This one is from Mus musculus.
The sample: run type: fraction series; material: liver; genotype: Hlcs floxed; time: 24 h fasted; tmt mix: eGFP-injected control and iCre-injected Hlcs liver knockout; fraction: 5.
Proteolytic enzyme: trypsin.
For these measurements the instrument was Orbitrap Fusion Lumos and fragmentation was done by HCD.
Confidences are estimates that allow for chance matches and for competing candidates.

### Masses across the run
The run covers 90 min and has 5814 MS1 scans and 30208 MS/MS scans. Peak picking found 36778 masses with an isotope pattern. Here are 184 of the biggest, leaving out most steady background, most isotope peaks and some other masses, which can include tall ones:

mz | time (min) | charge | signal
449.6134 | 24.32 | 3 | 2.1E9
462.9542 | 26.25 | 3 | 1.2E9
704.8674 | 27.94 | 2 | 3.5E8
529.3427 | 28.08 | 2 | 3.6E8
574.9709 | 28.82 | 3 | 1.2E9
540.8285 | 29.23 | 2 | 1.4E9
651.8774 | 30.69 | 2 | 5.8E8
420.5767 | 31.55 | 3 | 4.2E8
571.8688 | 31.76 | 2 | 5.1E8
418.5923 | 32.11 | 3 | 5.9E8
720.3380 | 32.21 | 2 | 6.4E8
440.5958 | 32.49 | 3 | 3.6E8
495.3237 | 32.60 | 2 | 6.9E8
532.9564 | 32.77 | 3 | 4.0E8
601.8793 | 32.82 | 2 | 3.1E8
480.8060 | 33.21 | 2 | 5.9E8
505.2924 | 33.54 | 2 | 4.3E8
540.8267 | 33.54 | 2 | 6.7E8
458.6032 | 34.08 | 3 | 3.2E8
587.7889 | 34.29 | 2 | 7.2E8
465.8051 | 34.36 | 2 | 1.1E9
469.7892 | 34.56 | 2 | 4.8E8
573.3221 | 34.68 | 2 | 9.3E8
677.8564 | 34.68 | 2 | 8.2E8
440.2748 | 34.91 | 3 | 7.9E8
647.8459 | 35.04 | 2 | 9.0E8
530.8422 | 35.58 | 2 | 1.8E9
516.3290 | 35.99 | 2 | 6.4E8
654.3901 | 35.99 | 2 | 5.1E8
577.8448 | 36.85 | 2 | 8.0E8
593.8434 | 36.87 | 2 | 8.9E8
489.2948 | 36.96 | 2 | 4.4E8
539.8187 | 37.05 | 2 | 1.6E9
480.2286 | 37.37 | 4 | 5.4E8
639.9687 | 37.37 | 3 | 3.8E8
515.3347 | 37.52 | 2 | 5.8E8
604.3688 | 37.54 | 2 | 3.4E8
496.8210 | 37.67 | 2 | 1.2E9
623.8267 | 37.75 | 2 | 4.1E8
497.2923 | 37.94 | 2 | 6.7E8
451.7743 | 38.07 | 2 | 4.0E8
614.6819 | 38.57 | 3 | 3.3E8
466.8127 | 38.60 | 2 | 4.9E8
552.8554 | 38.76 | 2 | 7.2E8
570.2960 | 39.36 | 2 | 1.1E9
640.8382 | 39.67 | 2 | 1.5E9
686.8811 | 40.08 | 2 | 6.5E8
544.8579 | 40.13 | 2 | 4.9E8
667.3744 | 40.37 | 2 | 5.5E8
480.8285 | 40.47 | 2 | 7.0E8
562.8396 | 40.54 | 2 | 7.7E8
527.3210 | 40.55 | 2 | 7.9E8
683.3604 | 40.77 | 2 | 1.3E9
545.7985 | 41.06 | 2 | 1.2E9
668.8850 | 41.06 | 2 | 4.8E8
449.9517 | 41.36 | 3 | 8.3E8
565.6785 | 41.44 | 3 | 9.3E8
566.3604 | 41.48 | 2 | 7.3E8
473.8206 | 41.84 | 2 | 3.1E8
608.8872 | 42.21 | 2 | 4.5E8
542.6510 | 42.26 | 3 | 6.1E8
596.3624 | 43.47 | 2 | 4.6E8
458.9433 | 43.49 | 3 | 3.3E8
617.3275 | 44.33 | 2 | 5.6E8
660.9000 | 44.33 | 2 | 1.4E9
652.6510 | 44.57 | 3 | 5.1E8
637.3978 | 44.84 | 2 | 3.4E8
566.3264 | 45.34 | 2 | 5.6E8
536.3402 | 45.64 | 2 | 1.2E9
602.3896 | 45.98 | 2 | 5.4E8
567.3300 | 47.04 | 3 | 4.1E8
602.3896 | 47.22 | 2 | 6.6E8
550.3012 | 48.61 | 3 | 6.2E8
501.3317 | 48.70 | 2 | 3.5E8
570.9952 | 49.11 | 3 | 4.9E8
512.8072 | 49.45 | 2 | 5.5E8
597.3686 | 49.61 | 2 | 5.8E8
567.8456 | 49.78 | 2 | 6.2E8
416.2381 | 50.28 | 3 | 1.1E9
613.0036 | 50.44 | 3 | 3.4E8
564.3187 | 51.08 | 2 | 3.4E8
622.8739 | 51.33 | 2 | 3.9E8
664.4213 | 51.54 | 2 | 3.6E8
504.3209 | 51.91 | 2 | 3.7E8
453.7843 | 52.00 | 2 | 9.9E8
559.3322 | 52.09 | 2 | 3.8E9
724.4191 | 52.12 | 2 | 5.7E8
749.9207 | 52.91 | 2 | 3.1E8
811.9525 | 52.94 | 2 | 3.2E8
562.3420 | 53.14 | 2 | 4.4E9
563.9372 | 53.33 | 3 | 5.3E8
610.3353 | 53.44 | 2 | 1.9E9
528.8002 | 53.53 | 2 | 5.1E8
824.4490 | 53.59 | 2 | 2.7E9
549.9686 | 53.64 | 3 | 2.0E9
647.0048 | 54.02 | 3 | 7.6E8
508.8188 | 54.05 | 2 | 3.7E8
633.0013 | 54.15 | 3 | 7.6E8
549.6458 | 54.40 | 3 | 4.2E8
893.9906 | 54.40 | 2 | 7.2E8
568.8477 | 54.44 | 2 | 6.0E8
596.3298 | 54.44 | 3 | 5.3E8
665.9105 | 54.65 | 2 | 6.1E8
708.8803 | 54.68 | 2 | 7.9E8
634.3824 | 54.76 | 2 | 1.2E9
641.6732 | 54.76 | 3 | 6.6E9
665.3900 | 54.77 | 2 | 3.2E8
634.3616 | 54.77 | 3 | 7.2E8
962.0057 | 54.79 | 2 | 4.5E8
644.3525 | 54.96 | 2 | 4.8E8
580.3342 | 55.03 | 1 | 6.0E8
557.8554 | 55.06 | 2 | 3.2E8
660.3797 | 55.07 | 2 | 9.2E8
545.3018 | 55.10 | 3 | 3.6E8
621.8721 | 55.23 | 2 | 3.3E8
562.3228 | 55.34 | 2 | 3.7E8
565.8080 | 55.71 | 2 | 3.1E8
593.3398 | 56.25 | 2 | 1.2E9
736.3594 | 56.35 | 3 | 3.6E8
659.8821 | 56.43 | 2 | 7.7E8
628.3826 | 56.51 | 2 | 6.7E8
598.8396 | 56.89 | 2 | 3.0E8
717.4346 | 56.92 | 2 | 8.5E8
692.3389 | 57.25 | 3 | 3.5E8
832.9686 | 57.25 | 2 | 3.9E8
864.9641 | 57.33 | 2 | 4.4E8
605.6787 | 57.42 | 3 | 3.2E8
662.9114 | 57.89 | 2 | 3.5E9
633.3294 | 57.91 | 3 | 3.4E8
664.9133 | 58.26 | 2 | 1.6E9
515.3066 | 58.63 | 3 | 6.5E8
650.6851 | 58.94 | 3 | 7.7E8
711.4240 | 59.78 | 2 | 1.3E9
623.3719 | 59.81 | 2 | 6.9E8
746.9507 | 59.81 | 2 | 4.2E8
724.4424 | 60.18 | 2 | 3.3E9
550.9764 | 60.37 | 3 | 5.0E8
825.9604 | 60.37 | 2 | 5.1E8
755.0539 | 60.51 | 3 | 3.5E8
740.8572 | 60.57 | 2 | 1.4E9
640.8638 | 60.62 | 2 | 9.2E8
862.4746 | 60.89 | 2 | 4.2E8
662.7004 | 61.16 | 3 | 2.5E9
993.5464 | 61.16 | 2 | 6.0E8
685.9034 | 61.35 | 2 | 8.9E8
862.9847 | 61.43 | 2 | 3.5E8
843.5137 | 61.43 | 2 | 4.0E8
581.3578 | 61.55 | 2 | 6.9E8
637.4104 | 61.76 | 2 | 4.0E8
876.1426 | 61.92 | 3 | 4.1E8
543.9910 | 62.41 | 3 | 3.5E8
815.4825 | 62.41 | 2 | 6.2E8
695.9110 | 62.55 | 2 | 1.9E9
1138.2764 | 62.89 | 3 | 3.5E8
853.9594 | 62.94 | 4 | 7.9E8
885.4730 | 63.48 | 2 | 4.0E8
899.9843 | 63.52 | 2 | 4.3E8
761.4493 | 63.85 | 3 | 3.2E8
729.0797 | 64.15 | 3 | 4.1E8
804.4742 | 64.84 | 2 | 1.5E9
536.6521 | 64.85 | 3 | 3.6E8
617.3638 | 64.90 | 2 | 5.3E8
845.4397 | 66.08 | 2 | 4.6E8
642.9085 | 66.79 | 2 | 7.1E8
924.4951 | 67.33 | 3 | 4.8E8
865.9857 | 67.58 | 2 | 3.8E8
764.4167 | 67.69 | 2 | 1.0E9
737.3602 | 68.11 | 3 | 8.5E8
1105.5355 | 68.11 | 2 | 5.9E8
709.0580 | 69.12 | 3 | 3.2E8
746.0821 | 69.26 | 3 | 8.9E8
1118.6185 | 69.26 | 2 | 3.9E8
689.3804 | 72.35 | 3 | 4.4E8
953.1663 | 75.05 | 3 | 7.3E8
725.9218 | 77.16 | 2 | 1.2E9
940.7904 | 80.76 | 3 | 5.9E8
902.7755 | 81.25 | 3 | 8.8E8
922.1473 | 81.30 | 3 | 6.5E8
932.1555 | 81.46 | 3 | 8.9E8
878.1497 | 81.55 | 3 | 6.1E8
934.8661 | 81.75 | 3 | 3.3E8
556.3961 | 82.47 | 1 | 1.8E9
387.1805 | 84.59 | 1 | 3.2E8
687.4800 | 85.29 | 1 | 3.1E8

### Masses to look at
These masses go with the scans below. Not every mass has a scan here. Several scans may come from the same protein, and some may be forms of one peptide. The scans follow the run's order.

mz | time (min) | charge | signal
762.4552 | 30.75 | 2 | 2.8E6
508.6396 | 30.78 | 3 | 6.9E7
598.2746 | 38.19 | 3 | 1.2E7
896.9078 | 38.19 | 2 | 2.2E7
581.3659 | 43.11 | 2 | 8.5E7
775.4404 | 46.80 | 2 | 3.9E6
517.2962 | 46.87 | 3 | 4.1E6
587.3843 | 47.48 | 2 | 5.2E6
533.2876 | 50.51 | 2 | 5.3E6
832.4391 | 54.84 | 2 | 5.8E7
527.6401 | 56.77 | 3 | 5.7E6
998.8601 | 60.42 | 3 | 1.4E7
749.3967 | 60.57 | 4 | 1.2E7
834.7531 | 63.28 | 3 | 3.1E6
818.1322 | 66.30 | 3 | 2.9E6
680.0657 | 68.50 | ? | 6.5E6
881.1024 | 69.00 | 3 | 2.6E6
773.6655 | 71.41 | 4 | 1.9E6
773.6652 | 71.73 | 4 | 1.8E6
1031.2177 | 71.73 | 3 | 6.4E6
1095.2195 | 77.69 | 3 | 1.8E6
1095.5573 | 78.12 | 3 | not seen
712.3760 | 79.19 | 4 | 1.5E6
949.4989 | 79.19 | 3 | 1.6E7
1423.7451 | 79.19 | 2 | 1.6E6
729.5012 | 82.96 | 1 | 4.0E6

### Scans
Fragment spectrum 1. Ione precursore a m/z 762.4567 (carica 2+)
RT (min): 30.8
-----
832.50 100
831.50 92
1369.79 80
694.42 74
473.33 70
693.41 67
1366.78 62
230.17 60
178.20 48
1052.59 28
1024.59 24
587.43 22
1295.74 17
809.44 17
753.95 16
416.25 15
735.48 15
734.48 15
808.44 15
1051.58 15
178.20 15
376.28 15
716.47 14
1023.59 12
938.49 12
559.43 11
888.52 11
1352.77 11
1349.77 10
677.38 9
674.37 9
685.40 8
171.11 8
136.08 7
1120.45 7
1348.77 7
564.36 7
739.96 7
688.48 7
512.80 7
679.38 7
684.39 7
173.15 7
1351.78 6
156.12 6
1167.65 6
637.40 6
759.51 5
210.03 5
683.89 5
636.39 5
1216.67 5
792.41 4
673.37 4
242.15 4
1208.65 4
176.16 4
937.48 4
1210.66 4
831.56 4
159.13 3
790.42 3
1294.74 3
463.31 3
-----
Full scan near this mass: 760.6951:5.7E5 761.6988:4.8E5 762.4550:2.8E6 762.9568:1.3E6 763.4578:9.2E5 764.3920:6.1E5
Rank 1: [+229.1629]-K[+229.1629]EN[+0.9840]GYPK[+229.1629] (almost certain, 99%)
Protein: Hemopexin (Hpx, Q91X72)
Labelled peaks: 136.08 -> immonium Y; 230.17 -> tag ion; 376.28 -> y1; 473.33 -> y2; 559.43 -> a1; 587.43 -> b1; 636.39 -> y3; 688.48 -> a2; 693.41 -> y4; 716.47 -> b2; 808.44 -> y5; 831.50 -> b3; 888.52 -> b4; 937.48 -> y6; 1023.59 -> a5; 1051.58 -> b5

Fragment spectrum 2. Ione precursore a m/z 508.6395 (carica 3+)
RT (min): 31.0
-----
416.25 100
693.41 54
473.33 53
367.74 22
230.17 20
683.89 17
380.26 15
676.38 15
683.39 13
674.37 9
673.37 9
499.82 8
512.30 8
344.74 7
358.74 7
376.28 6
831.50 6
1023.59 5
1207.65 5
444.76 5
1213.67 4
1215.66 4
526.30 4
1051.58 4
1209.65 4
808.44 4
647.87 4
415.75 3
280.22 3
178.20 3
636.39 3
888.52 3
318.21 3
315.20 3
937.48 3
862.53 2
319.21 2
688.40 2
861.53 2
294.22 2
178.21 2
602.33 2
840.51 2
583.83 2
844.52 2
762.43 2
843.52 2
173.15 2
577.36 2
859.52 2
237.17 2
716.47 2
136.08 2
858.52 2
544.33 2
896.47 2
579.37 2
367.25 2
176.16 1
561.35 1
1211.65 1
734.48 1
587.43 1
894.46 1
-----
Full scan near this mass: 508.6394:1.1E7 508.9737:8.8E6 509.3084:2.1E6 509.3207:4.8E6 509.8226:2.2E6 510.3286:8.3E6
The same neutral mass as scan 1, in a different charge state and at about the same time. Recurring here: that scan's b4, b5, y1, y2, y3, y4, y5 and y6.
Rank 1: [+229.1629]-K[+229.1629]EN[+0.9840]GYPK[+229.1629] (almost certain, 99%)
Protein: Hemopexin (Hpx, Q91X72)
Labelled peaks: 136.08 -> immonium Y; 230.17 -> tag ion; 237.17 -> y2++; 294.22 -> b1++; 358.74 -> b2++; 376.28 -> y1; 416.25 -> b3++; 444.76 -> b4++; 473.33 -> y2; 526.30 -> b5++; 587.43 -> b1; 636.39 -> y3; 676.38 -> y4-NH3; 693.41 -> y4; 716.47 -> b2; 808.44 -> y5; 831.50 -> b3; 888.52 -> b4; 937.48 -> y6; 1023.59 -> a5; 1051.58 -> b5

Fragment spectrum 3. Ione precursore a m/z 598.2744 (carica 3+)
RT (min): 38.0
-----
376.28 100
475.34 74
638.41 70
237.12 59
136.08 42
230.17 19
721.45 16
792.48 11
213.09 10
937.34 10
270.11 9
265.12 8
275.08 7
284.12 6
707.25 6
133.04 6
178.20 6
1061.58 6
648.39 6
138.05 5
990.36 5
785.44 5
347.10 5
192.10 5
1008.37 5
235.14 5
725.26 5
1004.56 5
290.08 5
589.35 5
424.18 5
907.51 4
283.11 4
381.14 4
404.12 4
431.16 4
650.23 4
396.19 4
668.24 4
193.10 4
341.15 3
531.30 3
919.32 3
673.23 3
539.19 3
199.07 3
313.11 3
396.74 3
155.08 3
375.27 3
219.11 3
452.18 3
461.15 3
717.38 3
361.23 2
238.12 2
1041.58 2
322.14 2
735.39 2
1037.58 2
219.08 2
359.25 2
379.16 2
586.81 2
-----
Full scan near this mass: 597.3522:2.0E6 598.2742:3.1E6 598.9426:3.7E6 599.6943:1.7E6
Rank 1: TYGGC[+57.0215]EGPDAM[+15.9949]YVK[+229.1629] (almost certain, 99%)
Protein: Elongin-C (Eloc, P83940)
Labelled peaks: 133.04 -> immonium C(cam); 136.08 -> immonium Y; 155.08 -> internal GP; 213.09 -> internal PD; 219.08 -> internal AM[+15.9949]; 230.17 -> tag ion; 237.12 -> a2; 265.12 -> b2; 270.11 -> internal GPD; 275.08 -> internal GGC[+57.0215]; 284.12 -> internal EGP; 290.08 -> internal C[+57.0215]E; 322.14 -> b3; 341.15 -> internal GPDA; 347.10 -> internal GC[+57.0215]E; 359.25 -> y1-NH3; 376.28 -> y1; 379.16 -> b4; 404.12 -> internal GGC[+57.0215]E; 431.16 -> internal PDAM[+15.9949]; 475.34 -> y2; 539.19 -> b5; 638.41 -> y3; 650.23 -> b6-H2O; 668.24 -> b6; 707.25 -> b7-H2O; 721.45 -> y4-CH4SO; 725.26 -> b7; 785.44 -> y4; 792.48 -> y5-CH4SO; 907.51 -> y6-CH4SO; 919.32 -> b9-H2O; 937.34 -> b9; 990.36 -> b10-H2O; 1004.56 -> y7-CH4SO; 1008.37 -> b10; 1061.58 -> y8-CH4SO

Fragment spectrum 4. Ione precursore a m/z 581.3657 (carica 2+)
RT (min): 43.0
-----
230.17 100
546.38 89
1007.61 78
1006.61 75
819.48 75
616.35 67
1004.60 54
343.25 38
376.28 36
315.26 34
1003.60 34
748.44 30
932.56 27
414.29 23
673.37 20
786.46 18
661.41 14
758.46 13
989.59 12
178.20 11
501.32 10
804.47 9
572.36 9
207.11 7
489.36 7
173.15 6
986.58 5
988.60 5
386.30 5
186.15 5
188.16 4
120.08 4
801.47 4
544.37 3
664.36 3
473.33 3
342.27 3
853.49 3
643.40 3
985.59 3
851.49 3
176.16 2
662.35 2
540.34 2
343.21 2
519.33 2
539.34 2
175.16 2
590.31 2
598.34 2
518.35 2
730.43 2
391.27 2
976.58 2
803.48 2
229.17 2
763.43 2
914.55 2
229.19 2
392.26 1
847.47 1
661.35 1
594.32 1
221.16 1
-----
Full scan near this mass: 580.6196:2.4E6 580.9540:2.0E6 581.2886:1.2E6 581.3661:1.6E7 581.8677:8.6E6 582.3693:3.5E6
Rank 1: [+229.1629]-IASDGLK[+229.1629] (almost certain, 99%)
Protein: Small ribosomal subunit protein eS1 (Rps3a, P97351)
Labelled peaks: 230.17 -> tag ion; 315.26 -> a1; 343.25 -> b1; 376.28 -> y1; 386.30 -> a2; 414.29 -> b2; 473.33 -> a3; 489.36 -> y2; 501.32 -> b3; 546.38 -> y3; 572.36 -> precursor-H2O++; 598.34 -> b4-H2O; 616.35 -> b4; 643.40 -> y4-H2O; 661.41 -> y4; 673.37 -> b5; 730.43 -> y5-H2O; 748.44 -> y5; 758.46 -> a6; 786.46 -> b6; 801.47 -> y6-H2O; 819.48 -> y6

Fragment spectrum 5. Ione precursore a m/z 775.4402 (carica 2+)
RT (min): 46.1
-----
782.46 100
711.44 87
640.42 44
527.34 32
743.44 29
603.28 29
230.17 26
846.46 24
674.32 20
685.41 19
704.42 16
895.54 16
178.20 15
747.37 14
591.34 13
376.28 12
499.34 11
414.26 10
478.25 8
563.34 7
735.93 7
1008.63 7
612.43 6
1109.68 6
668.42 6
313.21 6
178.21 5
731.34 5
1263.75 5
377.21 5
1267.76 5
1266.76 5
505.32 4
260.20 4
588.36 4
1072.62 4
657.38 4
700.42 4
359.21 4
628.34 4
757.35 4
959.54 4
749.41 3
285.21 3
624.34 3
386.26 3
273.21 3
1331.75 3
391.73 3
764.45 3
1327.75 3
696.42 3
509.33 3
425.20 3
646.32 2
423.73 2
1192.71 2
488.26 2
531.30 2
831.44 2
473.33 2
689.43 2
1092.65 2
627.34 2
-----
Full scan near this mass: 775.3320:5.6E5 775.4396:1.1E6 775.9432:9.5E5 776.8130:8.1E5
Rank 1: [+229.1629]-M[+15.9949]TILPPM[+15.9949]EK[+229.1629] (highly likely, 90%)
Protein: Alanine aminotransferase 1 (Gpt, Q8QZR5)
Labelled peaks: 230.17 -> tag ion; 376.28 -> y1; 377.21 -> b1; 391.73 -> y5-CH4SO++; 414.26 -> b2-CH4SO; 423.73 -> y5++; 478.25 -> b2; 505.32 -> y2; 527.34 -> b3-CH4SO; 563.34 -> a3; 588.36 -> y3-CH4SO; 591.34 -> b3; 640.42 -> b4-CH4SO; 685.41 -> y4-CH4SO; 704.42 -> b4; 743.44 -> precursor-CH4SO++; 749.41 -> y4; 782.46 -> y5-CH4SO; 846.46 -> y5; 895.54 -> y6-CH4SO; 959.54 -> y6; 1008.63 -> y7-CH4SO; 1072.62 -> y7; 1109.68 -> y8-CH4SO

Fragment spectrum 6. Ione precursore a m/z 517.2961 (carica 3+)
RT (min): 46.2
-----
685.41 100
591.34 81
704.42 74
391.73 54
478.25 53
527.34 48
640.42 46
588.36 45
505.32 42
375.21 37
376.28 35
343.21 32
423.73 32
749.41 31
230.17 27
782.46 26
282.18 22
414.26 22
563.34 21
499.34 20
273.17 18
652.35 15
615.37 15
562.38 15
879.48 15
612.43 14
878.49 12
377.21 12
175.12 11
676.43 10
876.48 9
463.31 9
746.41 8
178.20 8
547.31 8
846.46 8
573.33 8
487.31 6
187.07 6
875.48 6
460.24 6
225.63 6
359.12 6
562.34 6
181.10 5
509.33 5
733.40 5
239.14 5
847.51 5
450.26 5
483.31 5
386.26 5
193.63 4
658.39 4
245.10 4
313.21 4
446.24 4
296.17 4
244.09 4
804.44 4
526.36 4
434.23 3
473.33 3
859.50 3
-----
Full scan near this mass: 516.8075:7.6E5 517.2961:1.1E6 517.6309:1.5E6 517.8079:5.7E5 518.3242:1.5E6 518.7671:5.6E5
The same neutral mass as scan 5, at another charge and at about the same time. The peaks in common include scan 5's b2, b3, b4, y1, y2, y4, y5 and y5++.
Rank 1: [+229.1629]-M[+15.9949]TILPPM[+15.9949]EK[+229.1629] (almost certain, 99%)
Protein: Alanine aminotransferase 1 (Gpt, Q8QZR5)
Labelled peaks: 230.17 -> tag ion; 343.21 -> y4-CH4SO++; 375.21 -> y4++; 376.28 -> y1; 377.21 -> b1; 391.73 -> y5-CH4SO++; 414.26 -> b2-CH4SO; 423.73 -> y5++; 450.26 -> a2; 460.24 -> b2-H2O; 478.25 -> b2; 487.31 -> y2-H2O; 505.32 -> y2; 527.34 -> b3-CH4SO; 563.34 -> a3; 573.33 -> b3-H2O; 588.36 -> y3-CH4SO; 591.34 -> b3; 640.42 -> b4-CH4SO; 652.35 -> y3; 676.43 -> a4; 685.41 -> y4-CH4SO; 704.42 -> b4; 749.41 -> y4; 782.46 -> y5-CH4SO; 846.46 -> y5
Probably co-isolated: [+229.1629]-ASINMLR, 2+, precursor 517.30. Ions: 175.12 -> y1; 615.37 -> b4; 733.40 -> y6; 746.41 -> b5; 859.50 -> b6

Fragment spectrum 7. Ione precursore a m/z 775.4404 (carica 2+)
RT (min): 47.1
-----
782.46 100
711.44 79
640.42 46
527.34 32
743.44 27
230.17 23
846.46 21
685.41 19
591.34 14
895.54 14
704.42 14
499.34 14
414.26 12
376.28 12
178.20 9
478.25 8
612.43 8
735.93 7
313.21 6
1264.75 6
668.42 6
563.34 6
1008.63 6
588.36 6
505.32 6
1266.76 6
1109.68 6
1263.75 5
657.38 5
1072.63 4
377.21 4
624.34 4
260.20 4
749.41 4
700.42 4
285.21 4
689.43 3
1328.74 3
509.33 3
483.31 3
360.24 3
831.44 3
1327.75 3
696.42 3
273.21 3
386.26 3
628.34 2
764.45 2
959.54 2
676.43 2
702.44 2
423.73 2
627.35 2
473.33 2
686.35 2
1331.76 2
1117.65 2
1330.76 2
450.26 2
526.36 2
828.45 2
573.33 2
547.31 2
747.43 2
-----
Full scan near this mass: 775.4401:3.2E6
Same neutral mass as scan 6, in a different charge state. Shared peaks include that scan's b2, b3, b4, y1, y2, y4, y5 and y5++.
Rank 1: [+229.1629]-M[+15.9949]TILPPM[+15.9949]EK[+229.1629] (almost certain, 99%)
Protein: Alanine aminotransferase 1 (Gpt, Q8QZR5)
Labelled peaks: 230.17 -> tag ion; 376.28 -> y1; 377.21 -> b1; 414.26 -> b2-CH4SO; 423.73 -> y5++; 450.26 -> a2; 478.25 -> b2; 505.32 -> y2; 527.34 -> b3-CH4SO; 563.34 -> a3; 573.33 -> b3-H2O; 588.36 -> y3-CH4SO; 591.34 -> b3; 640.42 -> b4-CH4SO; 676.43 -> a4; 685.41 -> y4-CH4SO; 704.42 -> b4; 743.44 -> precursor-CH4SO++; 749.41 -> y4; 782.46 -> y5-CH4SO; 828.45 -> y5-H2O; 846.46 -> y5; 895.54 -> y6-CH4SO; 959.54 -> y6; 1008.63 -> y7-CH4SO; 1072.63 -> y7; 1109.68 -> y8-CH4SO

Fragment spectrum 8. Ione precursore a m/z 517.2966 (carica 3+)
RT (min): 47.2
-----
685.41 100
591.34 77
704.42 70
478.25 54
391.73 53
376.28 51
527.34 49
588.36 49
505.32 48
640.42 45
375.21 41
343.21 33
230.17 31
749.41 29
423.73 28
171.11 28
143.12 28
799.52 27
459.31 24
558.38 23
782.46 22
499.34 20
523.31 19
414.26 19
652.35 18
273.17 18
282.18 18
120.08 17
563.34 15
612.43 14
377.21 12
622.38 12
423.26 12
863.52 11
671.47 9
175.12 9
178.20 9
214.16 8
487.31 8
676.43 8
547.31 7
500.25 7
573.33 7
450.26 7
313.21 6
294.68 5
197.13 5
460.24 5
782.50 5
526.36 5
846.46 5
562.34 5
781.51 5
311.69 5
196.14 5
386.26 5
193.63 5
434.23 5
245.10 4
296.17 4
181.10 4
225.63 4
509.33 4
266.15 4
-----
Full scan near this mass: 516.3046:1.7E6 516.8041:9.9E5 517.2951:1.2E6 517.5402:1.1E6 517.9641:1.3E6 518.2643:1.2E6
Same precursor as scan 6. Recurring here: scan 6's b4, y1, y2, y3, y4, y4++, y5 and y5++.
Rank 1: [+229.1629]-M[+15.9949]TILPPM[+15.9949]EK[+229.1629] (almost certain, 99%)
Protein: Alanine aminotransferase 1 (Gpt, Q8QZR5)
Labelled peaks: 230.17 -> tag ion; 343.21 -> y4-CH4SO++; 375.21 -> y4++; 376.28 -> y1; 377.21 -> b1; 391.73 -> y5-CH4SO++; 414.26 -> b2-CH4SO; 423.73 -> y5++; 450.26 -> a2; 460.24 -> b2-H2O; 478.25 -> b2; 487.31 -> y2-H2O; 505.32 -> y2; 527.34 -> b3-CH4SO; 563.34 -> a3; 573.33 -> b3-H2O; 588.36 -> y3-CH4SO; 591.34 -> b3; 640.42 -> b4-CH4SO; 652.35 -> y3; 676.43 -> a4; 685.41 -> y4-CH4SO; 704.42 -> b4; 749.41 -> y4; 782.46 -> y5-CH4SO; 846.46 -> y5

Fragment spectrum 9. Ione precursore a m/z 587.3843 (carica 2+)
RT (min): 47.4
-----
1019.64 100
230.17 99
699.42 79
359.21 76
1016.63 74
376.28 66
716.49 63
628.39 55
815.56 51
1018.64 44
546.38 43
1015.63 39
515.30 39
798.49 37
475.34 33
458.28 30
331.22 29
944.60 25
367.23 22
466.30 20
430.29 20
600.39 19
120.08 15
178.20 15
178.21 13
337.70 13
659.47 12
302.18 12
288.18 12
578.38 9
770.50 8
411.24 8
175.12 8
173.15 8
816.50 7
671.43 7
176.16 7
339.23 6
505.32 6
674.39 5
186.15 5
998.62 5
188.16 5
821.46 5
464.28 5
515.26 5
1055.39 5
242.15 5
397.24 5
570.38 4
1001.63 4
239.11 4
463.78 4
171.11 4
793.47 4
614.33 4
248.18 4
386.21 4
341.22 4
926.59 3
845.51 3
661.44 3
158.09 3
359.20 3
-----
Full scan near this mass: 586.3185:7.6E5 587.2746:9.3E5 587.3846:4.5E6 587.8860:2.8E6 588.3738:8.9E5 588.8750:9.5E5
Rank 1: [+229.1629]-EVGLAVK[+229.1629] (almost certain, 99%)
Protein: NEDD8 ultimate buster 1 (Nub1, P54729)
Labelled peaks: 171.11 -> internal GL; 230.17 -> tag ion; 242.15 -> internal GLA; 331.22 -> a1; 341.22 -> internal VGLA; 359.21 -> b1; 376.28 -> y1; 430.29 -> a2; 458.28 -> b2; 475.34 -> y2; 515.30 -> b3; 546.38 -> y3; 578.38 -> precursor-H2O++; 600.39 -> a4; 628.39 -> b4; 659.47 -> y4; 671.43 -> a5; 699.42 -> b5; 716.49 -> y5; 770.50 -> a6; 798.49 -> b6; 815.56 -> y6

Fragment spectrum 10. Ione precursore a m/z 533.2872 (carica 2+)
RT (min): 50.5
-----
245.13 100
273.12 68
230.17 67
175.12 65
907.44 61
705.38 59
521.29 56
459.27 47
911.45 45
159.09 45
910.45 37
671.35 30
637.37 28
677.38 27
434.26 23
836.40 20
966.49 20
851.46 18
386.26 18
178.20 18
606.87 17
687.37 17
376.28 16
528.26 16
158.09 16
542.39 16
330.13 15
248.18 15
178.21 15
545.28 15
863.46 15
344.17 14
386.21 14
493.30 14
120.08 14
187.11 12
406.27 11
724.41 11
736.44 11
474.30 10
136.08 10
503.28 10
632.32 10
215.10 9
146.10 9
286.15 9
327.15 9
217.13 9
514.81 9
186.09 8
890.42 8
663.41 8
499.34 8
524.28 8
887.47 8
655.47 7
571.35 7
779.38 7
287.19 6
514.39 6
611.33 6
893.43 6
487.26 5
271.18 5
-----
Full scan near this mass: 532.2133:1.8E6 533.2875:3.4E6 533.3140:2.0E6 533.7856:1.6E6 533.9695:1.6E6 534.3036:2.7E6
Rank 1: [+229.1629]-GFSPSWR (almost certain, 98%)
Protein: Selenide, water dikinase 2 (Sephs2, P97364)
Labelled peaks: 120.08 -> immonium F; 158.09 -> y1-NH3; 159.09 -> immonium W; 175.12 -> y1; 230.17 -> tag ion; 287.19 -> b1; 344.17 -> y2-NH3; 406.27 -> a2; 434.26 -> b2; 493.30 -> a3; 503.28 -> b3-H2O; 521.29 -> b3; 524.28 -> precursor-H2O++; 528.26 -> y4-NH3; 545.28 -> y4; 632.32 -> y5; 677.38 -> a5; 687.37 -> b5-H2O; 705.38 -> b5; 779.38 -> y6

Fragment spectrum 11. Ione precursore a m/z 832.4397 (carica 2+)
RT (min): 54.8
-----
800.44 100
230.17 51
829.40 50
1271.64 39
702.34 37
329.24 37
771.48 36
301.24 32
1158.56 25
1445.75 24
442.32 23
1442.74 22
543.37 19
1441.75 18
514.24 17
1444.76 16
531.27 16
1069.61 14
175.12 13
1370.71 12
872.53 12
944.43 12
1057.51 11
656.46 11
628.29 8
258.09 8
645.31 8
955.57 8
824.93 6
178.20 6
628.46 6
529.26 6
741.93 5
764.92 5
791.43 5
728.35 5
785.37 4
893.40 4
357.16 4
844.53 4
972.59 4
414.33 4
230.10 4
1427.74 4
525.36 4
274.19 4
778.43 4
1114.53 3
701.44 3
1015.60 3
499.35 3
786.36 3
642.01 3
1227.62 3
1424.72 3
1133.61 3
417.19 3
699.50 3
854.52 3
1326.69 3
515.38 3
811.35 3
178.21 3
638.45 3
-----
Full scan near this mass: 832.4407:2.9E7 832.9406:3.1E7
Rank 1: [+229.1629]-VLTLDTM[+15.9949]NPC[+57.0215]VR (almost certain, 99%)
Protein: Alanine aminotransferase 1 (Gpt, Q8QZR5)
Labelled peaks: 175.12 -> y1; 230.17 -> tag ion; 274.19 -> y2; 301.24 -> a1; 329.24 -> b1; 357.16 -> internal PC[+57.0215]V; 414.33 -> a2; 417.19 -> y3-NH3; 442.32 -> b2; 514.24 -> y4-NH3; 515.38 -> a3; 525.36 -> b3-H2O; 531.27 -> y4; 543.37 -> b3; 628.29 -> y5-NH3; 628.46 -> a4; 638.45 -> b4-H2O; 645.31 -> y5; 656.46 -> b4; 728.35 -> y6-CH4SO; 771.48 -> b5; 800.44 -> precursor-CH4SO++; 829.40 -> y7-CH4SO; 844.53 -> a6; 854.52 -> b6-H2O; 872.53 -> b6; 893.40 -> y7; 944.43 -> y8-CH4SO; 955.57 -> b7-CH4SO; 1057.51 -> y9-CH4SO; 1069.61 -> b8-CH4SO; 1133.61 -> b8; 1158.56 -> y10-CH4SO; 1271.64 -> y11-CH4SO; 1326.69 -> b10-CH4SO

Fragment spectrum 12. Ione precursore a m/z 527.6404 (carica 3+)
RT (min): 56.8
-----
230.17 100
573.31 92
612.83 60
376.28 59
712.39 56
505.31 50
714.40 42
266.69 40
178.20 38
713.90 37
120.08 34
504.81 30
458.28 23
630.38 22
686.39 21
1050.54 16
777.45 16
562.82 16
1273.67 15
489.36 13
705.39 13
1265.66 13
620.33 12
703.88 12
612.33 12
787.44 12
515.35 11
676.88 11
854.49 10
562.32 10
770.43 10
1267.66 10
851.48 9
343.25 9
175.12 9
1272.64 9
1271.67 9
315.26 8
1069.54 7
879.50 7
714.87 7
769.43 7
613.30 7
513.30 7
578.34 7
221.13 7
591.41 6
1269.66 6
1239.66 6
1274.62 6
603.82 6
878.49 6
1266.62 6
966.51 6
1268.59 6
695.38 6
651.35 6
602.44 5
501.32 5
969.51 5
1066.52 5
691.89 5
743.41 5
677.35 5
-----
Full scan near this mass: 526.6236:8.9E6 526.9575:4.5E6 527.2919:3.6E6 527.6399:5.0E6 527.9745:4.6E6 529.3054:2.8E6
Rank 1: [+229.1629]-IDDLTFDRK[+229.1629] (almost certain, 99%)
Protein: Gamma-butyrobetaine dioxygenase (Bbox1, Q924Y0)
Labelled peaks: 120.08 -> immonium F; 230.17 -> tag ion; 266.69 -> y2++; 315.26 -> a1; 343.25 -> b1; 376.28 -> y1; 458.28 -> b2; 504.81 -> y6++; 515.35 -> y2-NH3; 562.32 -> y7++; 573.31 -> b3; 630.38 -> y3-NH3; 686.39 -> b4; 769.43 -> b5-H2O; 777.45 -> y4-NH3; 787.44 -> b5; 878.49 -> y5-NH3

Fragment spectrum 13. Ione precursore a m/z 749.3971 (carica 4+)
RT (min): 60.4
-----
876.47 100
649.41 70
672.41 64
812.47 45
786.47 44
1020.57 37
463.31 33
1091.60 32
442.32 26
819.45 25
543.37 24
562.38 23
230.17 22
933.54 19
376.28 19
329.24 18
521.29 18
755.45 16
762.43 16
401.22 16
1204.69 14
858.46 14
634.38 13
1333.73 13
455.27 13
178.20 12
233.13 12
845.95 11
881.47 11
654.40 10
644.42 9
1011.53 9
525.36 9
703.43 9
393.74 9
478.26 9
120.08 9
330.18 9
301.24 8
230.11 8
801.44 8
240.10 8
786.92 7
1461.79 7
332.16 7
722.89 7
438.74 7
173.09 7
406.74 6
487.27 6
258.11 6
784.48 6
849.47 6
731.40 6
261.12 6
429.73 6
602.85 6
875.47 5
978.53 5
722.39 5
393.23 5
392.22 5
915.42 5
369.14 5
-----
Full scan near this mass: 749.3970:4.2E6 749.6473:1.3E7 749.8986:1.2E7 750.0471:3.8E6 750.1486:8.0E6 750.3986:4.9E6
Rank 1: [+229.1629]-VLTEM[+15.9949]GPPYATQQELASFHSVSK[+229.1629] (almost certain, 99%)
Protein: Alanine aminotransferase 1 (Gpt, Q8QZR5)
Labelled peaks: 120.08 -> immonium F; 173.09 -> internal AT; 230.11 -> internal TQ; 230.17 -> tag ion; 233.13 -> internal PY-CO; 240.10 -> internal QE-H2O; 258.11 -> internal QE; 261.12 -> internal PY; 301.24 -> a1; 329.24 -> b1; 332.16 -> internal PYA; 376.28 -> y1; 393.74 -> y5++; 442.32 -> b2; 463.31 -> y2; 525.36 -> b3-H2O; 543.37 -> b3; 562.38 -> y3; 602.85 -> y9++; 644.42 -> a4; 649.41 -> y4; 654.40 -> b4-H2O; 672.41 -> b4; 722.39 -> y11-H2O++; 722.89 -> y11-NH3++; 731.40 -> y11++; 755.45 -> b5-CH4SO; 786.47 -> y5; 786.92 -> y12-NH3++; 801.44 -> b5-H2O; 812.47 -> b6-CH4SO; 819.45 -> b5; 845.95 -> y13++; 858.46 -> b6-H2O; 876.47 -> b6; 881.47 -> y14++; 933.54 -> y6; 1011.53 -> y16++; 1020.57 -> y7; 1091.60 -> y8; 1204.69 -> y9; 1333.73 -> y10; 1461.79 -> y11

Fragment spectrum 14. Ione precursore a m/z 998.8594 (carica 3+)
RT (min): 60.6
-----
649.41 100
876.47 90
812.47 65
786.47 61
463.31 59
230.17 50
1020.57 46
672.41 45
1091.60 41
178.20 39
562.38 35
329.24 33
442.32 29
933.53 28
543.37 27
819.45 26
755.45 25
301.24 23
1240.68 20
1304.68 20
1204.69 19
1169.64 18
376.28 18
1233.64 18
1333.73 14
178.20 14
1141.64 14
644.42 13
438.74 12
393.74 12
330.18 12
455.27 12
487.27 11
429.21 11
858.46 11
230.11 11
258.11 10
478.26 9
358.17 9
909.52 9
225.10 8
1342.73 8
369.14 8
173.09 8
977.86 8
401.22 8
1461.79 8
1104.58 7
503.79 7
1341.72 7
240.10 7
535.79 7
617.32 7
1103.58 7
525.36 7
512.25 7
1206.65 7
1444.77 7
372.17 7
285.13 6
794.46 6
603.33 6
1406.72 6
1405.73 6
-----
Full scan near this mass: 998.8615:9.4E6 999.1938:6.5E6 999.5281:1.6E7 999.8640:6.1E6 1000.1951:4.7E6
The same neutral mass as scan 13, at another charge and at about the same time. The peaks in common include that scan's y5, y5++, y6, y7, y8, y9, y10 and y11.
Rank 1: [+229.1629]-VLTEM[+15.9949]GPPYATQQELASFHSVSK[+229.1629] (almost certain, 99%)
Protein: Alanine aminotransferase 1 (Gpt, Q8QZR5)
Labelled peaks: 173.09 -> internal AT; 225.10 -> internal HS; 230.11 -> internal TQ; 230.17 -> tag ion; 240.10 -> internal QE-H2O; 258.11 -> internal QE; 285.13 -> internal FH; 301.24 -> a1; 329.24 -> b1; 358.17 -> internal PPY; 372.17 -> internal SFH; 376.28 -> y1; 393.74 -> y5++; 429.21 -> internal PPYA; 442.32 -> b2; 463.31 -> y2; 525.36 -> b3-H2O; 543.37 -> b3; 562.38 -> y3; 644.42 -> a4; 649.41 -> y4; 672.41 -> b4; 755.45 -> b5-CH4SO; 786.47 -> y5; 812.47 -> b6-CH4SO; 819.45 -> b5; 858.46 -> b6-H2O; 876.47 -> b6; 909.52 -> b7-CH4SO; 933.53 -> y6; 1020.57 -> y7; 1091.60 -> y8; 1169.64 -> b9-CH4SO; 1204.69 -> y9; 1233.64 -> b9; 1240.68 -> b10-CH4SO; 1304.68 -> b10; 1333.73 -> y10; 1341.72 -> b11-CH4SO; 1342.73 -> b11-CH4SO isotope; 1405.73 -> b11; 1406.72 -> b11 isotope; 1444.77 -> y11-NH3; 1461.79 -> y11

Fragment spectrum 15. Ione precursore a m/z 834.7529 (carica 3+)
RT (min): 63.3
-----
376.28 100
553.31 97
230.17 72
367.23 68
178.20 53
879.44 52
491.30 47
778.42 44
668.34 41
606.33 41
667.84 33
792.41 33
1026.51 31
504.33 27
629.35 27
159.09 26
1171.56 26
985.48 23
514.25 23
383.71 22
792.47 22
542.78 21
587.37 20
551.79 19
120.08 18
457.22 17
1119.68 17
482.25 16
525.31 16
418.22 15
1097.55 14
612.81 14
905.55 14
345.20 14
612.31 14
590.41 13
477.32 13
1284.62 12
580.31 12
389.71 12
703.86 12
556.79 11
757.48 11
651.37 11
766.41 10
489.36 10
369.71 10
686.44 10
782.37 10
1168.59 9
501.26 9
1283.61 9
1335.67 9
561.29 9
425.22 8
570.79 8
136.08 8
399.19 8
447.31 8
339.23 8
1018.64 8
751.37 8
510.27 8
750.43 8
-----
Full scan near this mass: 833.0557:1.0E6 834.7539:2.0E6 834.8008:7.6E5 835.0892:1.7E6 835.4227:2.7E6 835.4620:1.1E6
Rank 1: [+229.1629]-HWPQGPSTVDAAFSWDDK[+229.1629] (almost certain, 99%)
Protein: Hemopexin (Hpx, Q91X72)
Labelled peaks: 120.08 -> immonium F; 159.09 -> immonium W; 230.17 -> tag ion; 339.23 -> a1; 367.23 -> b1; 376.28 -> y1; 389.71 -> b4++; 418.22 -> b5++; 491.30 -> y2; 501.26 -> b7-H2O++; 510.27 -> b7++; 525.31 -> a2; 551.79 -> b8-H2O++; 553.31 -> b2; 606.33 -> y3; 667.84 -> b10++; 668.34 -> b10++ isotope; 750.43 -> a4; 778.42 -> b4; 792.41 -> y4; 879.44 -> y5; 1026.51 -> y6; 1097.55 -> y7; 1168.59 -> y8; 1283.61 -> y9; 1284.62 -> y9 isotope

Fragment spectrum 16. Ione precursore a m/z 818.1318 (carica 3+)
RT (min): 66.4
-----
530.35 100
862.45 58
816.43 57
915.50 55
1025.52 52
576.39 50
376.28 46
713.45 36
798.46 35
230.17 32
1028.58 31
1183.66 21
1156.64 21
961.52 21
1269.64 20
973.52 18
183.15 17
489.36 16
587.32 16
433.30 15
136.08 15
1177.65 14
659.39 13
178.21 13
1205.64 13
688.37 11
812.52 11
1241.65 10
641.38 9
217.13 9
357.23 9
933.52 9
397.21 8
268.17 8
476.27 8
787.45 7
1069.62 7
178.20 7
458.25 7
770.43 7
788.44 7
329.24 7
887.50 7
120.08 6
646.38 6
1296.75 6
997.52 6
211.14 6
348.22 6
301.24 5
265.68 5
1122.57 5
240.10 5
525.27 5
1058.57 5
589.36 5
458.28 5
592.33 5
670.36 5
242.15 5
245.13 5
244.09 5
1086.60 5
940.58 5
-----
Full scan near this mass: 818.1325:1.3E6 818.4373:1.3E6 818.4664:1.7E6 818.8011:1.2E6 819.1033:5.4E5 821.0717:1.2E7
Rank 1: [+229.1629]-DLETQVIQLNEQVHSLK[+229.1629] (almost certain, 99%)
Protein: Microtubule-associated protein RP/EB family member 2 (Mapre2, Q8R001)
Labelled peaks: 230.17 -> tag ion; 242.15 -> internal IQ; 244.09 -> internal NE; 348.22 -> y4-H2O++; 357.23 -> y4++; 376.28 -> y1; 458.28 -> b2; 489.36 -> y2; 576.39 -> y3; 587.32 -> b3; 592.33 -> y8++; 670.36 -> b4-H2O; 688.37 -> b4; 713.45 -> y4; 788.44 -> a5; 812.52 -> y5; 816.43 -> b5; 887.50 -> a6; 915.50 -> b6; 940.58 -> y6; 973.52 -> b15-H2O++; 1028.58 -> b7; 1069.62 -> y7; 1156.64 -> b8; 1183.66 -> y8; 1296.75 -> y9

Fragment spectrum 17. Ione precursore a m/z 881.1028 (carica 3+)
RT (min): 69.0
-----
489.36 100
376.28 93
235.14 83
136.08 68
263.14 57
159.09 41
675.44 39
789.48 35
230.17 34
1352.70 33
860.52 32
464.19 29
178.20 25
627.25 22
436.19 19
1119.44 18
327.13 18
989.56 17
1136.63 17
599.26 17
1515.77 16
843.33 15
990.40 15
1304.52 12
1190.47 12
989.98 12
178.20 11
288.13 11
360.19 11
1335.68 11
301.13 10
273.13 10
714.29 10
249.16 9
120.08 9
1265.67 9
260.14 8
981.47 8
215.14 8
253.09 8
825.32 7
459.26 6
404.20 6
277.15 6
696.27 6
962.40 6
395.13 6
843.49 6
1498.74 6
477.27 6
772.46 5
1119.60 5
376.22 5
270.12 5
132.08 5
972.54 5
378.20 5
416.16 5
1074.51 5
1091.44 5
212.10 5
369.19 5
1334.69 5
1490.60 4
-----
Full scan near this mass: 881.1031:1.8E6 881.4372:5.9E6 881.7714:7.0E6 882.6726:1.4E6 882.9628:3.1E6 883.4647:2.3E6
Rank 1: VYITWPNDHYSEFEANWLK[+229.1629] (almost certain, 99%)
Protein: Gamma-butyrobetaine dioxygenase (Bbox1, Q924Y0)
Labelled peaks: 120.08 -> immonium F; 136.08 -> immonium Y; 159.09 -> immonium W; 212.10 -> internal PN; 215.14 -> internal IT; 230.17 -> tag ion; 235.14 -> a2; 249.16 -> internal YI-CO; 253.09 -> internal DH; 260.14 -> internal TW-CO; 263.14 -> b2; 270.12 -> internal TW-H2O; 273.13 -> internal HY-CO; 277.15 -> internal YI; 288.13 -> internal TW; 301.13 -> internal HY; 327.13 -> internal PND; 360.19 -> internal YIT-H2O; 376.22 -> b3; 376.28 -> y1; 378.20 -> internal YIT; 416.16 -> internal DHY; 459.26 -> b4-H2O; 464.19 -> internal PNDH; 477.27 -> b4; 489.36 -> y2; 627.25 -> internal PNDHY; 675.44 -> y3; 714.29 -> internal PNDHYS; 772.46 -> y4-NH3; 789.48 -> y4; 843.49 -> y5-NH3; 860.52 -> y5; 972.54 -> y6-NH3; 981.47 -> y14-NH3++; 989.56 -> y6; 989.98 -> y14++; 1074.51 -> y15-NH3++; 1119.60 -> y7-NH3; 1136.63 -> y7; 1265.67 -> y8; 1334.69 -> y9-H2O; 1335.68 -> y9-NH3; 1352.70 -> y9; 1498.74 -> y10-NH3; 1515.77 -> y10

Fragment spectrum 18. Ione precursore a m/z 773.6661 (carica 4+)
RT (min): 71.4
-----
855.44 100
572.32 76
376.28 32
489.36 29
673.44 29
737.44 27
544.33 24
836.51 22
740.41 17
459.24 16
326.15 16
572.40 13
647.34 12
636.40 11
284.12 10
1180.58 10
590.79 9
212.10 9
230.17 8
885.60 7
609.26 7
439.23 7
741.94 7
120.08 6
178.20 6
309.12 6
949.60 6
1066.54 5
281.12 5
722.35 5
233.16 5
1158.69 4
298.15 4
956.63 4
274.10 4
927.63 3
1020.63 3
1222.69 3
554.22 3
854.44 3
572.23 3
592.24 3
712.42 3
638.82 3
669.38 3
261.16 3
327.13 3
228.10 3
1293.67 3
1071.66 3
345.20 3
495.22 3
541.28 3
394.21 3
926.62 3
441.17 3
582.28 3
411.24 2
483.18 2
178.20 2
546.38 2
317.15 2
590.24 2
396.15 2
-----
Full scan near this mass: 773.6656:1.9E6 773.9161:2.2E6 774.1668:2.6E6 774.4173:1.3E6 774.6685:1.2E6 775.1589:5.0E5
Rank 1: [+229.1629]-DGGIPADPNNIFLSTGASDAIVTM[+15.9949]LK[+229.1629] (almost certain, 99%)
Protein: Alanine aminotransferase 1 (Gpt, Q8QZR5)
Labelled peaks: 120.08 -> immonium F; 212.10 -> internal PN; 230.17 -> tag ion; 233.16 -> internal IF-CO; 261.16 -> internal IF; 274.10 -> internal ASD; 284.12 -> internal PAD; 317.15 -> internal STGA; 326.15 -> internal PNN; 327.13 -> internal DPN; 345.20 -> b1; 376.28 -> y1; 439.23 -> internal PNNI; 441.17 -> internal DPNN; 459.24 -> b3; 489.36 -> y2; 495.22 -> internal PADPN; 544.33 -> a4; 572.32 -> b4; 572.40 -> y3-CH4SO; 609.26 -> internal PADPNN; 636.40 -> y3; 669.38 -> b5; 673.44 -> y4-CH4SO; 712.42 -> a6; 737.44 -> y4; 740.41 -> b6; 836.51 -> y5; 855.44 -> b7; 885.60 -> y6-CH4SO; 949.60 -> y6; 956.63 -> y7-CH4SO; 1020.63 -> y7; 1066.54 -> b9; 1071.66 -> y8-CH4SO; 1158.69 -> y9-CH4SO; 1180.58 -> b10; 1222.69 -> y9; 1293.67 -> b11

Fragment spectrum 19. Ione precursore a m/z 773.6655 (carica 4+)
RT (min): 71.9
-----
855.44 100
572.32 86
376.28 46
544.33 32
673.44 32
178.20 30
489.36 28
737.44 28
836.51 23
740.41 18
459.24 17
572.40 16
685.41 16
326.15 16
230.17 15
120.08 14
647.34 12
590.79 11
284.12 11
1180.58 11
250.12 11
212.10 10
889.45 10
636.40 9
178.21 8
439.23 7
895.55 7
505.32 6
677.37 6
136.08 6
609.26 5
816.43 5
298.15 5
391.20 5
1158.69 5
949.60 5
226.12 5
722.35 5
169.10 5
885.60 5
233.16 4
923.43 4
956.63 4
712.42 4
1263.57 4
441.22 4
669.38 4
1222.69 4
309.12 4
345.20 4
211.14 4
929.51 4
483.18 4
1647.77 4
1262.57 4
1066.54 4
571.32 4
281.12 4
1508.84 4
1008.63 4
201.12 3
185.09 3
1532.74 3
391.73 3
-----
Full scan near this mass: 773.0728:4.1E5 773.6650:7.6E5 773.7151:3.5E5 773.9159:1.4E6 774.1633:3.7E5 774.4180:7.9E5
The same precursor as scan 18 and at about the same time. The peaks in common include that scan's b10, y1, y2, y3, y4, y5, y6 and y9.
Rank 1: [+229.1629]-DGGIPADPNNIFLSTGASDAIVTM[+15.9949]LK[+229.1629] (almost certain, 99%)
Protein: Alanine aminotransferase 1 (Gpt, Q8QZR5)
Labelled peaks: 120.08 -> immonium F; 169.10 -> internal PA; 201.12 -> internal LS; 211.14 -> internal IP; 212.10 -> internal PN; 230.17 -> tag ion; 284.12 -> internal PAD; 326.15 -> internal PNN; 345.20 -> b1; 376.28 -> y1; 439.23 -> internal PNNI; 459.24 -> b3; 489.36 -> y2; 544.33 -> a4; 572.32 -> b4; 572.40 -> y3-CH4SO; 609.26 -> internal PADPNN; 636.40 -> y3; 669.38 -> b5; 673.44 -> y4-CH4SO; 712.42 -> a6; 737.44 -> y4; 740.41 -> b6; 836.51 -> y5; 855.44 -> b7; 885.60 -> y6-CH4SO; 949.60 -> y6; 956.63 -> y7-CH4SO; 1066.54 -> b9; 1158.69 -> y9-CH4SO; 1180.58 -> b10; 1222.69 -> y9

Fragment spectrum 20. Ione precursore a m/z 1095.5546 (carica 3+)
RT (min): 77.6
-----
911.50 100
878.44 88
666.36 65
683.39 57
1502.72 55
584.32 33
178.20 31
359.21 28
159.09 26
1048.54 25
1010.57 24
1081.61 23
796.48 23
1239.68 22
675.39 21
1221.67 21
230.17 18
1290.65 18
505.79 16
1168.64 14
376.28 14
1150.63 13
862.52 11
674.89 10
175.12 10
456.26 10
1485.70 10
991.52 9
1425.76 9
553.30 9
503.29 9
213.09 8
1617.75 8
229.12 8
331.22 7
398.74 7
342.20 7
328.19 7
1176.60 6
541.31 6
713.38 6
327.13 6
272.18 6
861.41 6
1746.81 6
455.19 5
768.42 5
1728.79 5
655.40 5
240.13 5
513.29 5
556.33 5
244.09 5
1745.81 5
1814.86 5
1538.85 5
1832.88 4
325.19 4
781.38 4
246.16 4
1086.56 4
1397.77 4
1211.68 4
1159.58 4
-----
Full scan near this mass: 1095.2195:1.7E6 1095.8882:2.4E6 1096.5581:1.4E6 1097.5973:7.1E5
Rank 1: [+229.1629]-EPGAVLDVASAWLQDPDNQGLPDYGSLAR via the M+1 peak (almost certain, 99%)
Protein: Peroxisome assembly protein 26 (Pex26, Q8BGI5)
Labelled peaks: 159.09 -> immonium W; 175.12 -> y1; 213.09 -> internal DP; 229.12 -> internal LD; 230.17 -> tag ion; 244.09 -> internal QD; 246.16 -> y2; 325.19 -> internal PGAV; 327.13 -> internal PDN; 328.19 -> internal VLD; 331.22 -> a1; 359.21 -> b1; 455.19 -> internal PDNQ; 503.29 -> y5; 513.29 -> b3; 553.30 -> internal PGAVLD; 556.33 -> a4; 584.32 -> b4; 655.40 -> a5; 666.36 -> y6; 683.39 -> b5; 781.38 -> y7; 796.48 -> b6; 861.41 -> y8-NH3; 878.44 -> y8; 911.50 -> b7; 991.52 -> y9; 1010.57 -> b8; 1048.54 -> y10; 1081.61 -> b9; 1150.63 -> b10-H2O; 1159.58 -> y11-NH3; 1168.64 -> b10; 1176.60 -> y11; 1211.68 -> a11; 1221.67 -> b11-H2O; 1239.68 -> b11; 1290.65 -> y12; 1397.77 -> a12; 1425.76 -> b12; 1485.70 -> y14-NH3; 1502.72 -> y14; 1538.85 -> b13; 1617.75 -> y15; 1728.79 -> y16-NH3; 1745.81 -> y16; 1746.81 -> y16 isotope

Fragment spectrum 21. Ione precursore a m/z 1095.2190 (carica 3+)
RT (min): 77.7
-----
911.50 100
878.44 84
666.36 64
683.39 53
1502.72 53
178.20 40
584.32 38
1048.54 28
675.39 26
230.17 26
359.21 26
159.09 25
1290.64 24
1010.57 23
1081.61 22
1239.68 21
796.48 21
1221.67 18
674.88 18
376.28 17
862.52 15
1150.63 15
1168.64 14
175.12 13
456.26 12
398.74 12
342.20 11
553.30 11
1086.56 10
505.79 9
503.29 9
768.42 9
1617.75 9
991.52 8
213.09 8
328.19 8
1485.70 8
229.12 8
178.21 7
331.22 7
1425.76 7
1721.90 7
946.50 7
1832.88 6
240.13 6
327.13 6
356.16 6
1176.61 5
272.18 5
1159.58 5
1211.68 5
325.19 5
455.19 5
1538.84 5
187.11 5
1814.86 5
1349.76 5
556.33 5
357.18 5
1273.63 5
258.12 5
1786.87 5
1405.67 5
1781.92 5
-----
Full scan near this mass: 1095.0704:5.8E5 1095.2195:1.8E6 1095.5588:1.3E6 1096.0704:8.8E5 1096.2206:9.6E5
Rank 1: [+229.1629]-EPGAVLDVASAWLQDPDNQGLPDYGSLAR (almost certain, 99%)
Protein: Peroxisome assembly protein 26 (Pex26, Q8BGI5)
Labelled peaks: 159.09 -> immonium W; 175.12 -> y1; 213.09 -> internal DP; 229.12 -> internal LD; 230.17 -> tag ion; 258.12 -> internal AW; 325.19 -> internal PGAV; 327.13 -> internal PDN; 328.19 -> internal VLD; 331.22 -> a1; 357.18 -> internal LQD; 359.21 -> b1; 455.19 -> internal PDNQ; 503.29 -> y5; 553.30 -> internal PGAVLD; 556.33 -> a4; 584.32 -> b4; 666.36 -> y6; 683.39 -> b5; 796.48 -> b6; 878.44 -> y8; 911.50 -> b7; 991.52 -> y9; 1010.57 -> b8; 1048.54 -> y10; 1081.61 -> b9; 1150.63 -> b10-H2O; 1159.58 -> y11-NH3; 1168.64 -> b10; 1176.61 -> y11; 1211.68 -> a11; 1221.67 -> b11-H2O; 1239.68 -> b11; 1273.63 -> y12-NH3; 1290.64 -> y12; 1405.67 -> y13; 1425.76 -> b12; 1485.70 -> y14-NH3; 1502.72 -> y14; 1538.84 -> b13; 1617.75 -> y15; 1781.92 -> b15

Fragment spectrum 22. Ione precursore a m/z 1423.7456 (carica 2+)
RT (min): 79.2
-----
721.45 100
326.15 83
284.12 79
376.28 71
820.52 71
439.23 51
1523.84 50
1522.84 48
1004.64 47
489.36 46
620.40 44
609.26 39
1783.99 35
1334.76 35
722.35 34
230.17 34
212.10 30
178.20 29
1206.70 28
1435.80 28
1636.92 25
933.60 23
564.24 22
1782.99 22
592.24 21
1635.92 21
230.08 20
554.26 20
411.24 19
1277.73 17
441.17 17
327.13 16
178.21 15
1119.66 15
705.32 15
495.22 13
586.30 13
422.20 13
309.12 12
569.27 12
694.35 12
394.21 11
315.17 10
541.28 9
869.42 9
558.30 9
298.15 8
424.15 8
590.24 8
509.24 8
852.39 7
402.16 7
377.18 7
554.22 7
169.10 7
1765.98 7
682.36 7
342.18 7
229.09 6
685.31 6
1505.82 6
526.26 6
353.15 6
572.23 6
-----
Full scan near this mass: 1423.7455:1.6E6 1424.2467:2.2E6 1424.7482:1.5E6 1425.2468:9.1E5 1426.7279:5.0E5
Rank 1: DGGIPADPNNIFLSTGASDAIVTMLK[+229.1629] (almost certain, 98%)
Protein: Alanine aminotransferase 1 (Gpt, Q8QZR5)
Labelled peaks: 169.10 -> internal PA; 212.10 -> internal PN; 229.09 -> internal NN; 230.08 -> b3; 230.17 -> tag ion; 284.12 -> internal PAD; 326.15 -> internal PNN; 327.13 -> internal DPN; 342.18 -> internal NNI; 376.28 -> y1; 422.20 -> b5-H2O; 439.23 -> internal PNNI; 441.17 -> internal DPNN; 489.36 -> y2; 495.22 -> internal PADPN; 586.30 -> internal PNNIF; 609.26 -> internal PADPNN; 620.40 -> y3; 705.32 -> b8-H2O; 721.45 -> y4; 820.52 -> y5; 933.60 -> y6; 1004.64 -> y7; 1119.66 -> y8; 1206.70 -> y9; 1277.73 -> y10; 1334.76 -> y11; 1435.80 -> y12; 1522.84 -> y13; 1523.84 -> y13 isotope; 1635.92 -> y14; 1636.92 -> y14 isotope; 1782.99 -> y15; 1783.99 -> y15 isotope

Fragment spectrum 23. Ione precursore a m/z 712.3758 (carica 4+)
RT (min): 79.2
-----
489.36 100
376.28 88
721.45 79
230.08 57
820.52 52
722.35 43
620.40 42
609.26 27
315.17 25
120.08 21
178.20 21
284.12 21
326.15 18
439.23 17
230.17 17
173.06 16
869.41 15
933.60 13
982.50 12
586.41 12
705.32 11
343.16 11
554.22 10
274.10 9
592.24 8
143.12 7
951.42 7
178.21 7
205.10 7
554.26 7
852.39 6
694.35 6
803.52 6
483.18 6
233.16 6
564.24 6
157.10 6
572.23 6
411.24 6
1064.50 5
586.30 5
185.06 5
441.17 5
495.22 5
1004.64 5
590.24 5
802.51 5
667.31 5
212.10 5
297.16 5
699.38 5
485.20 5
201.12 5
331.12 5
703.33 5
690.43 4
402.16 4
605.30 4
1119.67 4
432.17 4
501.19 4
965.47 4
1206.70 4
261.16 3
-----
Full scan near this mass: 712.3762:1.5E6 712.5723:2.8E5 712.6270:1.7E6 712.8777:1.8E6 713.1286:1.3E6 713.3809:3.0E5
The same neutral mass as scan 22, in a different charge state and at about the same time. Recurring here: that scan's y2, y3, y4, y5, y6, y7, y8 and y9.
Rank 1: DGGIPADPNNIFLSTGASDAIVTMLK[+229.1629] (almost certain, 99%)
Protein: Alanine aminotransferase 1 (Gpt, Q8QZR5)
Labelled peaks: 120.08 -> immonium F; 173.06 -> b2; 201.12 -> internal LS; 212.10 -> internal PN; 230.08 -> b3; 230.17 -> tag ion; 233.16 -> internal IF-CO; 261.16 -> internal IF; 274.10 -> internal ASD; 284.12 -> internal PAD; 315.17 -> a4; 326.15 -> internal PNN; 331.12 -> internal GASD; 343.16 -> b4; 376.28 -> y1; 439.23 -> internal PNNI; 441.17 -> internal DPNN; 489.36 -> y2; 495.22 -> internal PADPN; 586.30 -> internal PNNIF; 609.26 -> internal PADPNN; 620.40 -> y3; 699.38 -> internal PNNIFL; 705.32 -> b8-H2O; 721.45 -> y4; 802.51 -> y5-H2O; 820.52 -> y5; 933.60 -> y6; 951.42 -> b10; 1004.64 -> y7; 1064.50 -> b11; 1119.67 -> y8; 1206.70 -> y9

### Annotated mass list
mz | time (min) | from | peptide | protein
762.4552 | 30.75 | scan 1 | [+229.1629]-K[+229.1629]EN[+0.9840]GYPK[+229.1629] | Hpx
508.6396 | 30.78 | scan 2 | [+229.1629]-K[+229.1629]EN[+0.9840]GYPK[+229.1629] | Hpx
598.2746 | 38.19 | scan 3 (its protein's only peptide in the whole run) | TYGGC[+57.0215]EGPDAM[+15.9949]YVK[+229.1629] | Eloc (rests on one peptide)
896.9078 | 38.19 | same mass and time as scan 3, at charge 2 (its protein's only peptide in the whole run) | TYGGC[+57.0215]EGPDAM[+15.9949]YVK[+229.1629] | Eloc (rests on one peptide)
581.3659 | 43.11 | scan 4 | [+229.1629]-IASDGLK[+229.1629] | Rps3a
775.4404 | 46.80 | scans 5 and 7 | [+229.1629]-M[+15.9949]TILPPM[+15.9949]EK[+229.1629] | Gpt
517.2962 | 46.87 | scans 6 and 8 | [+229.1629]-M[+15.9949]TILPPM[+15.9949]EK[+229.1629] | Gpt
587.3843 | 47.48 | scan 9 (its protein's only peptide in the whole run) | [+229.1629]-EVGLAVK[+229.1629] | Nub1 (rests on one peptide)
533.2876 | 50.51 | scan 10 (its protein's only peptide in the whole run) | [+229.1629]-GFSPSWR | Sephs2 (rests on one peptide)
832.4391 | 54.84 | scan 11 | [+229.1629]-VLTLDTM[+15.9949]NPC[+57.0215]VR | Gpt
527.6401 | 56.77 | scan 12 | [+229.1629]-IDDLTFDRK[+229.1629] | Bbox1
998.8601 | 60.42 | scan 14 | [+229.1629]-VLTEM[+15.9949]GPPYATQQELASFHSVSK[+229.1629] | Gpt
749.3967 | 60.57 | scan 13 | [+229.1629]-VLTEM[+15.9949]GPPYATQQELASFHSVSK[+229.1629] | Gpt
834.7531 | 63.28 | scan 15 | [+229.1629]-HWPQGPSTVDAAFSWDDK[+229.1629] | Hpx
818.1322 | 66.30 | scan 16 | [+229.1629]-DLETQVIQLNEQVHSLK[+229.1629] | Mapre2
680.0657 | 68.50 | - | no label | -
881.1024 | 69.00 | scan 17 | VYITWPNDHYSEFEANWLK[+229.1629] | Bbox1
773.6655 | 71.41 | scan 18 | [+229.1629]-DGGIPADPNNIFLSTGASDAIVTM[+15.9949]LK[+229.1629] | Gpt
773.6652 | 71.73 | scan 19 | [+229.1629]-DGGIPADPNNIFLSTGASDAIVTM[+15.9949]LK[+229.1629] | Gpt
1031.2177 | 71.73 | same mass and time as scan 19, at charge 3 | [+229.1629]-DGGIPADPNNIFLSTGASDAIVTM[+15.9949]LK[+229.1629] | Gpt
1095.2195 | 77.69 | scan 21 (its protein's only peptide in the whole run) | [+229.1629]-EPGAVLDVASAWLQDPDNQGLPDYGSLAR | Pex26 (rests on one peptide)
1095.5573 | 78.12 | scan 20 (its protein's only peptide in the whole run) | [+229.1629]-EPGAVLDVASAWLQDPDNQGLPDYGSLAR via the M+1 peak | Pex26 (rests on one peptide)
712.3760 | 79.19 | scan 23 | DGGIPADPNNIFLSTGASDAIVTMLK[+229.1629] | Gpt
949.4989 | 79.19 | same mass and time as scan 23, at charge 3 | DGGIPADPNNIFLSTGASDAIVTMLK[+229.1629] | Gpt
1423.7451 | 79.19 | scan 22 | DGGIPADPNNIFLSTGASDAIVTMLK[+229.1629] | Gpt
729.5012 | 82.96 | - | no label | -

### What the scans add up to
- Scans 1, 2 and 15: 2 peptides of Hemopexin (Hpx, Q91X72). These scans cover residues 123-129 and 298-315 of its 460 residues.
- Scans 5, 6, 7, 8, 11, 13, 14, 18, 19, 22 and 23: 4 peptides of Alanine aminotransferase 1 (Gpt, Q8QZR5). These scans cover residues 20-31, 144-169, 292-314 and 468-476 of its 496 residues.
- Scans 12 and 17: 2 peptides of Gamma-butyrobetaine dioxygenase (Bbox1, Q924Y0). These scans cover residues 64-72 and 74-92 of its 387 residues.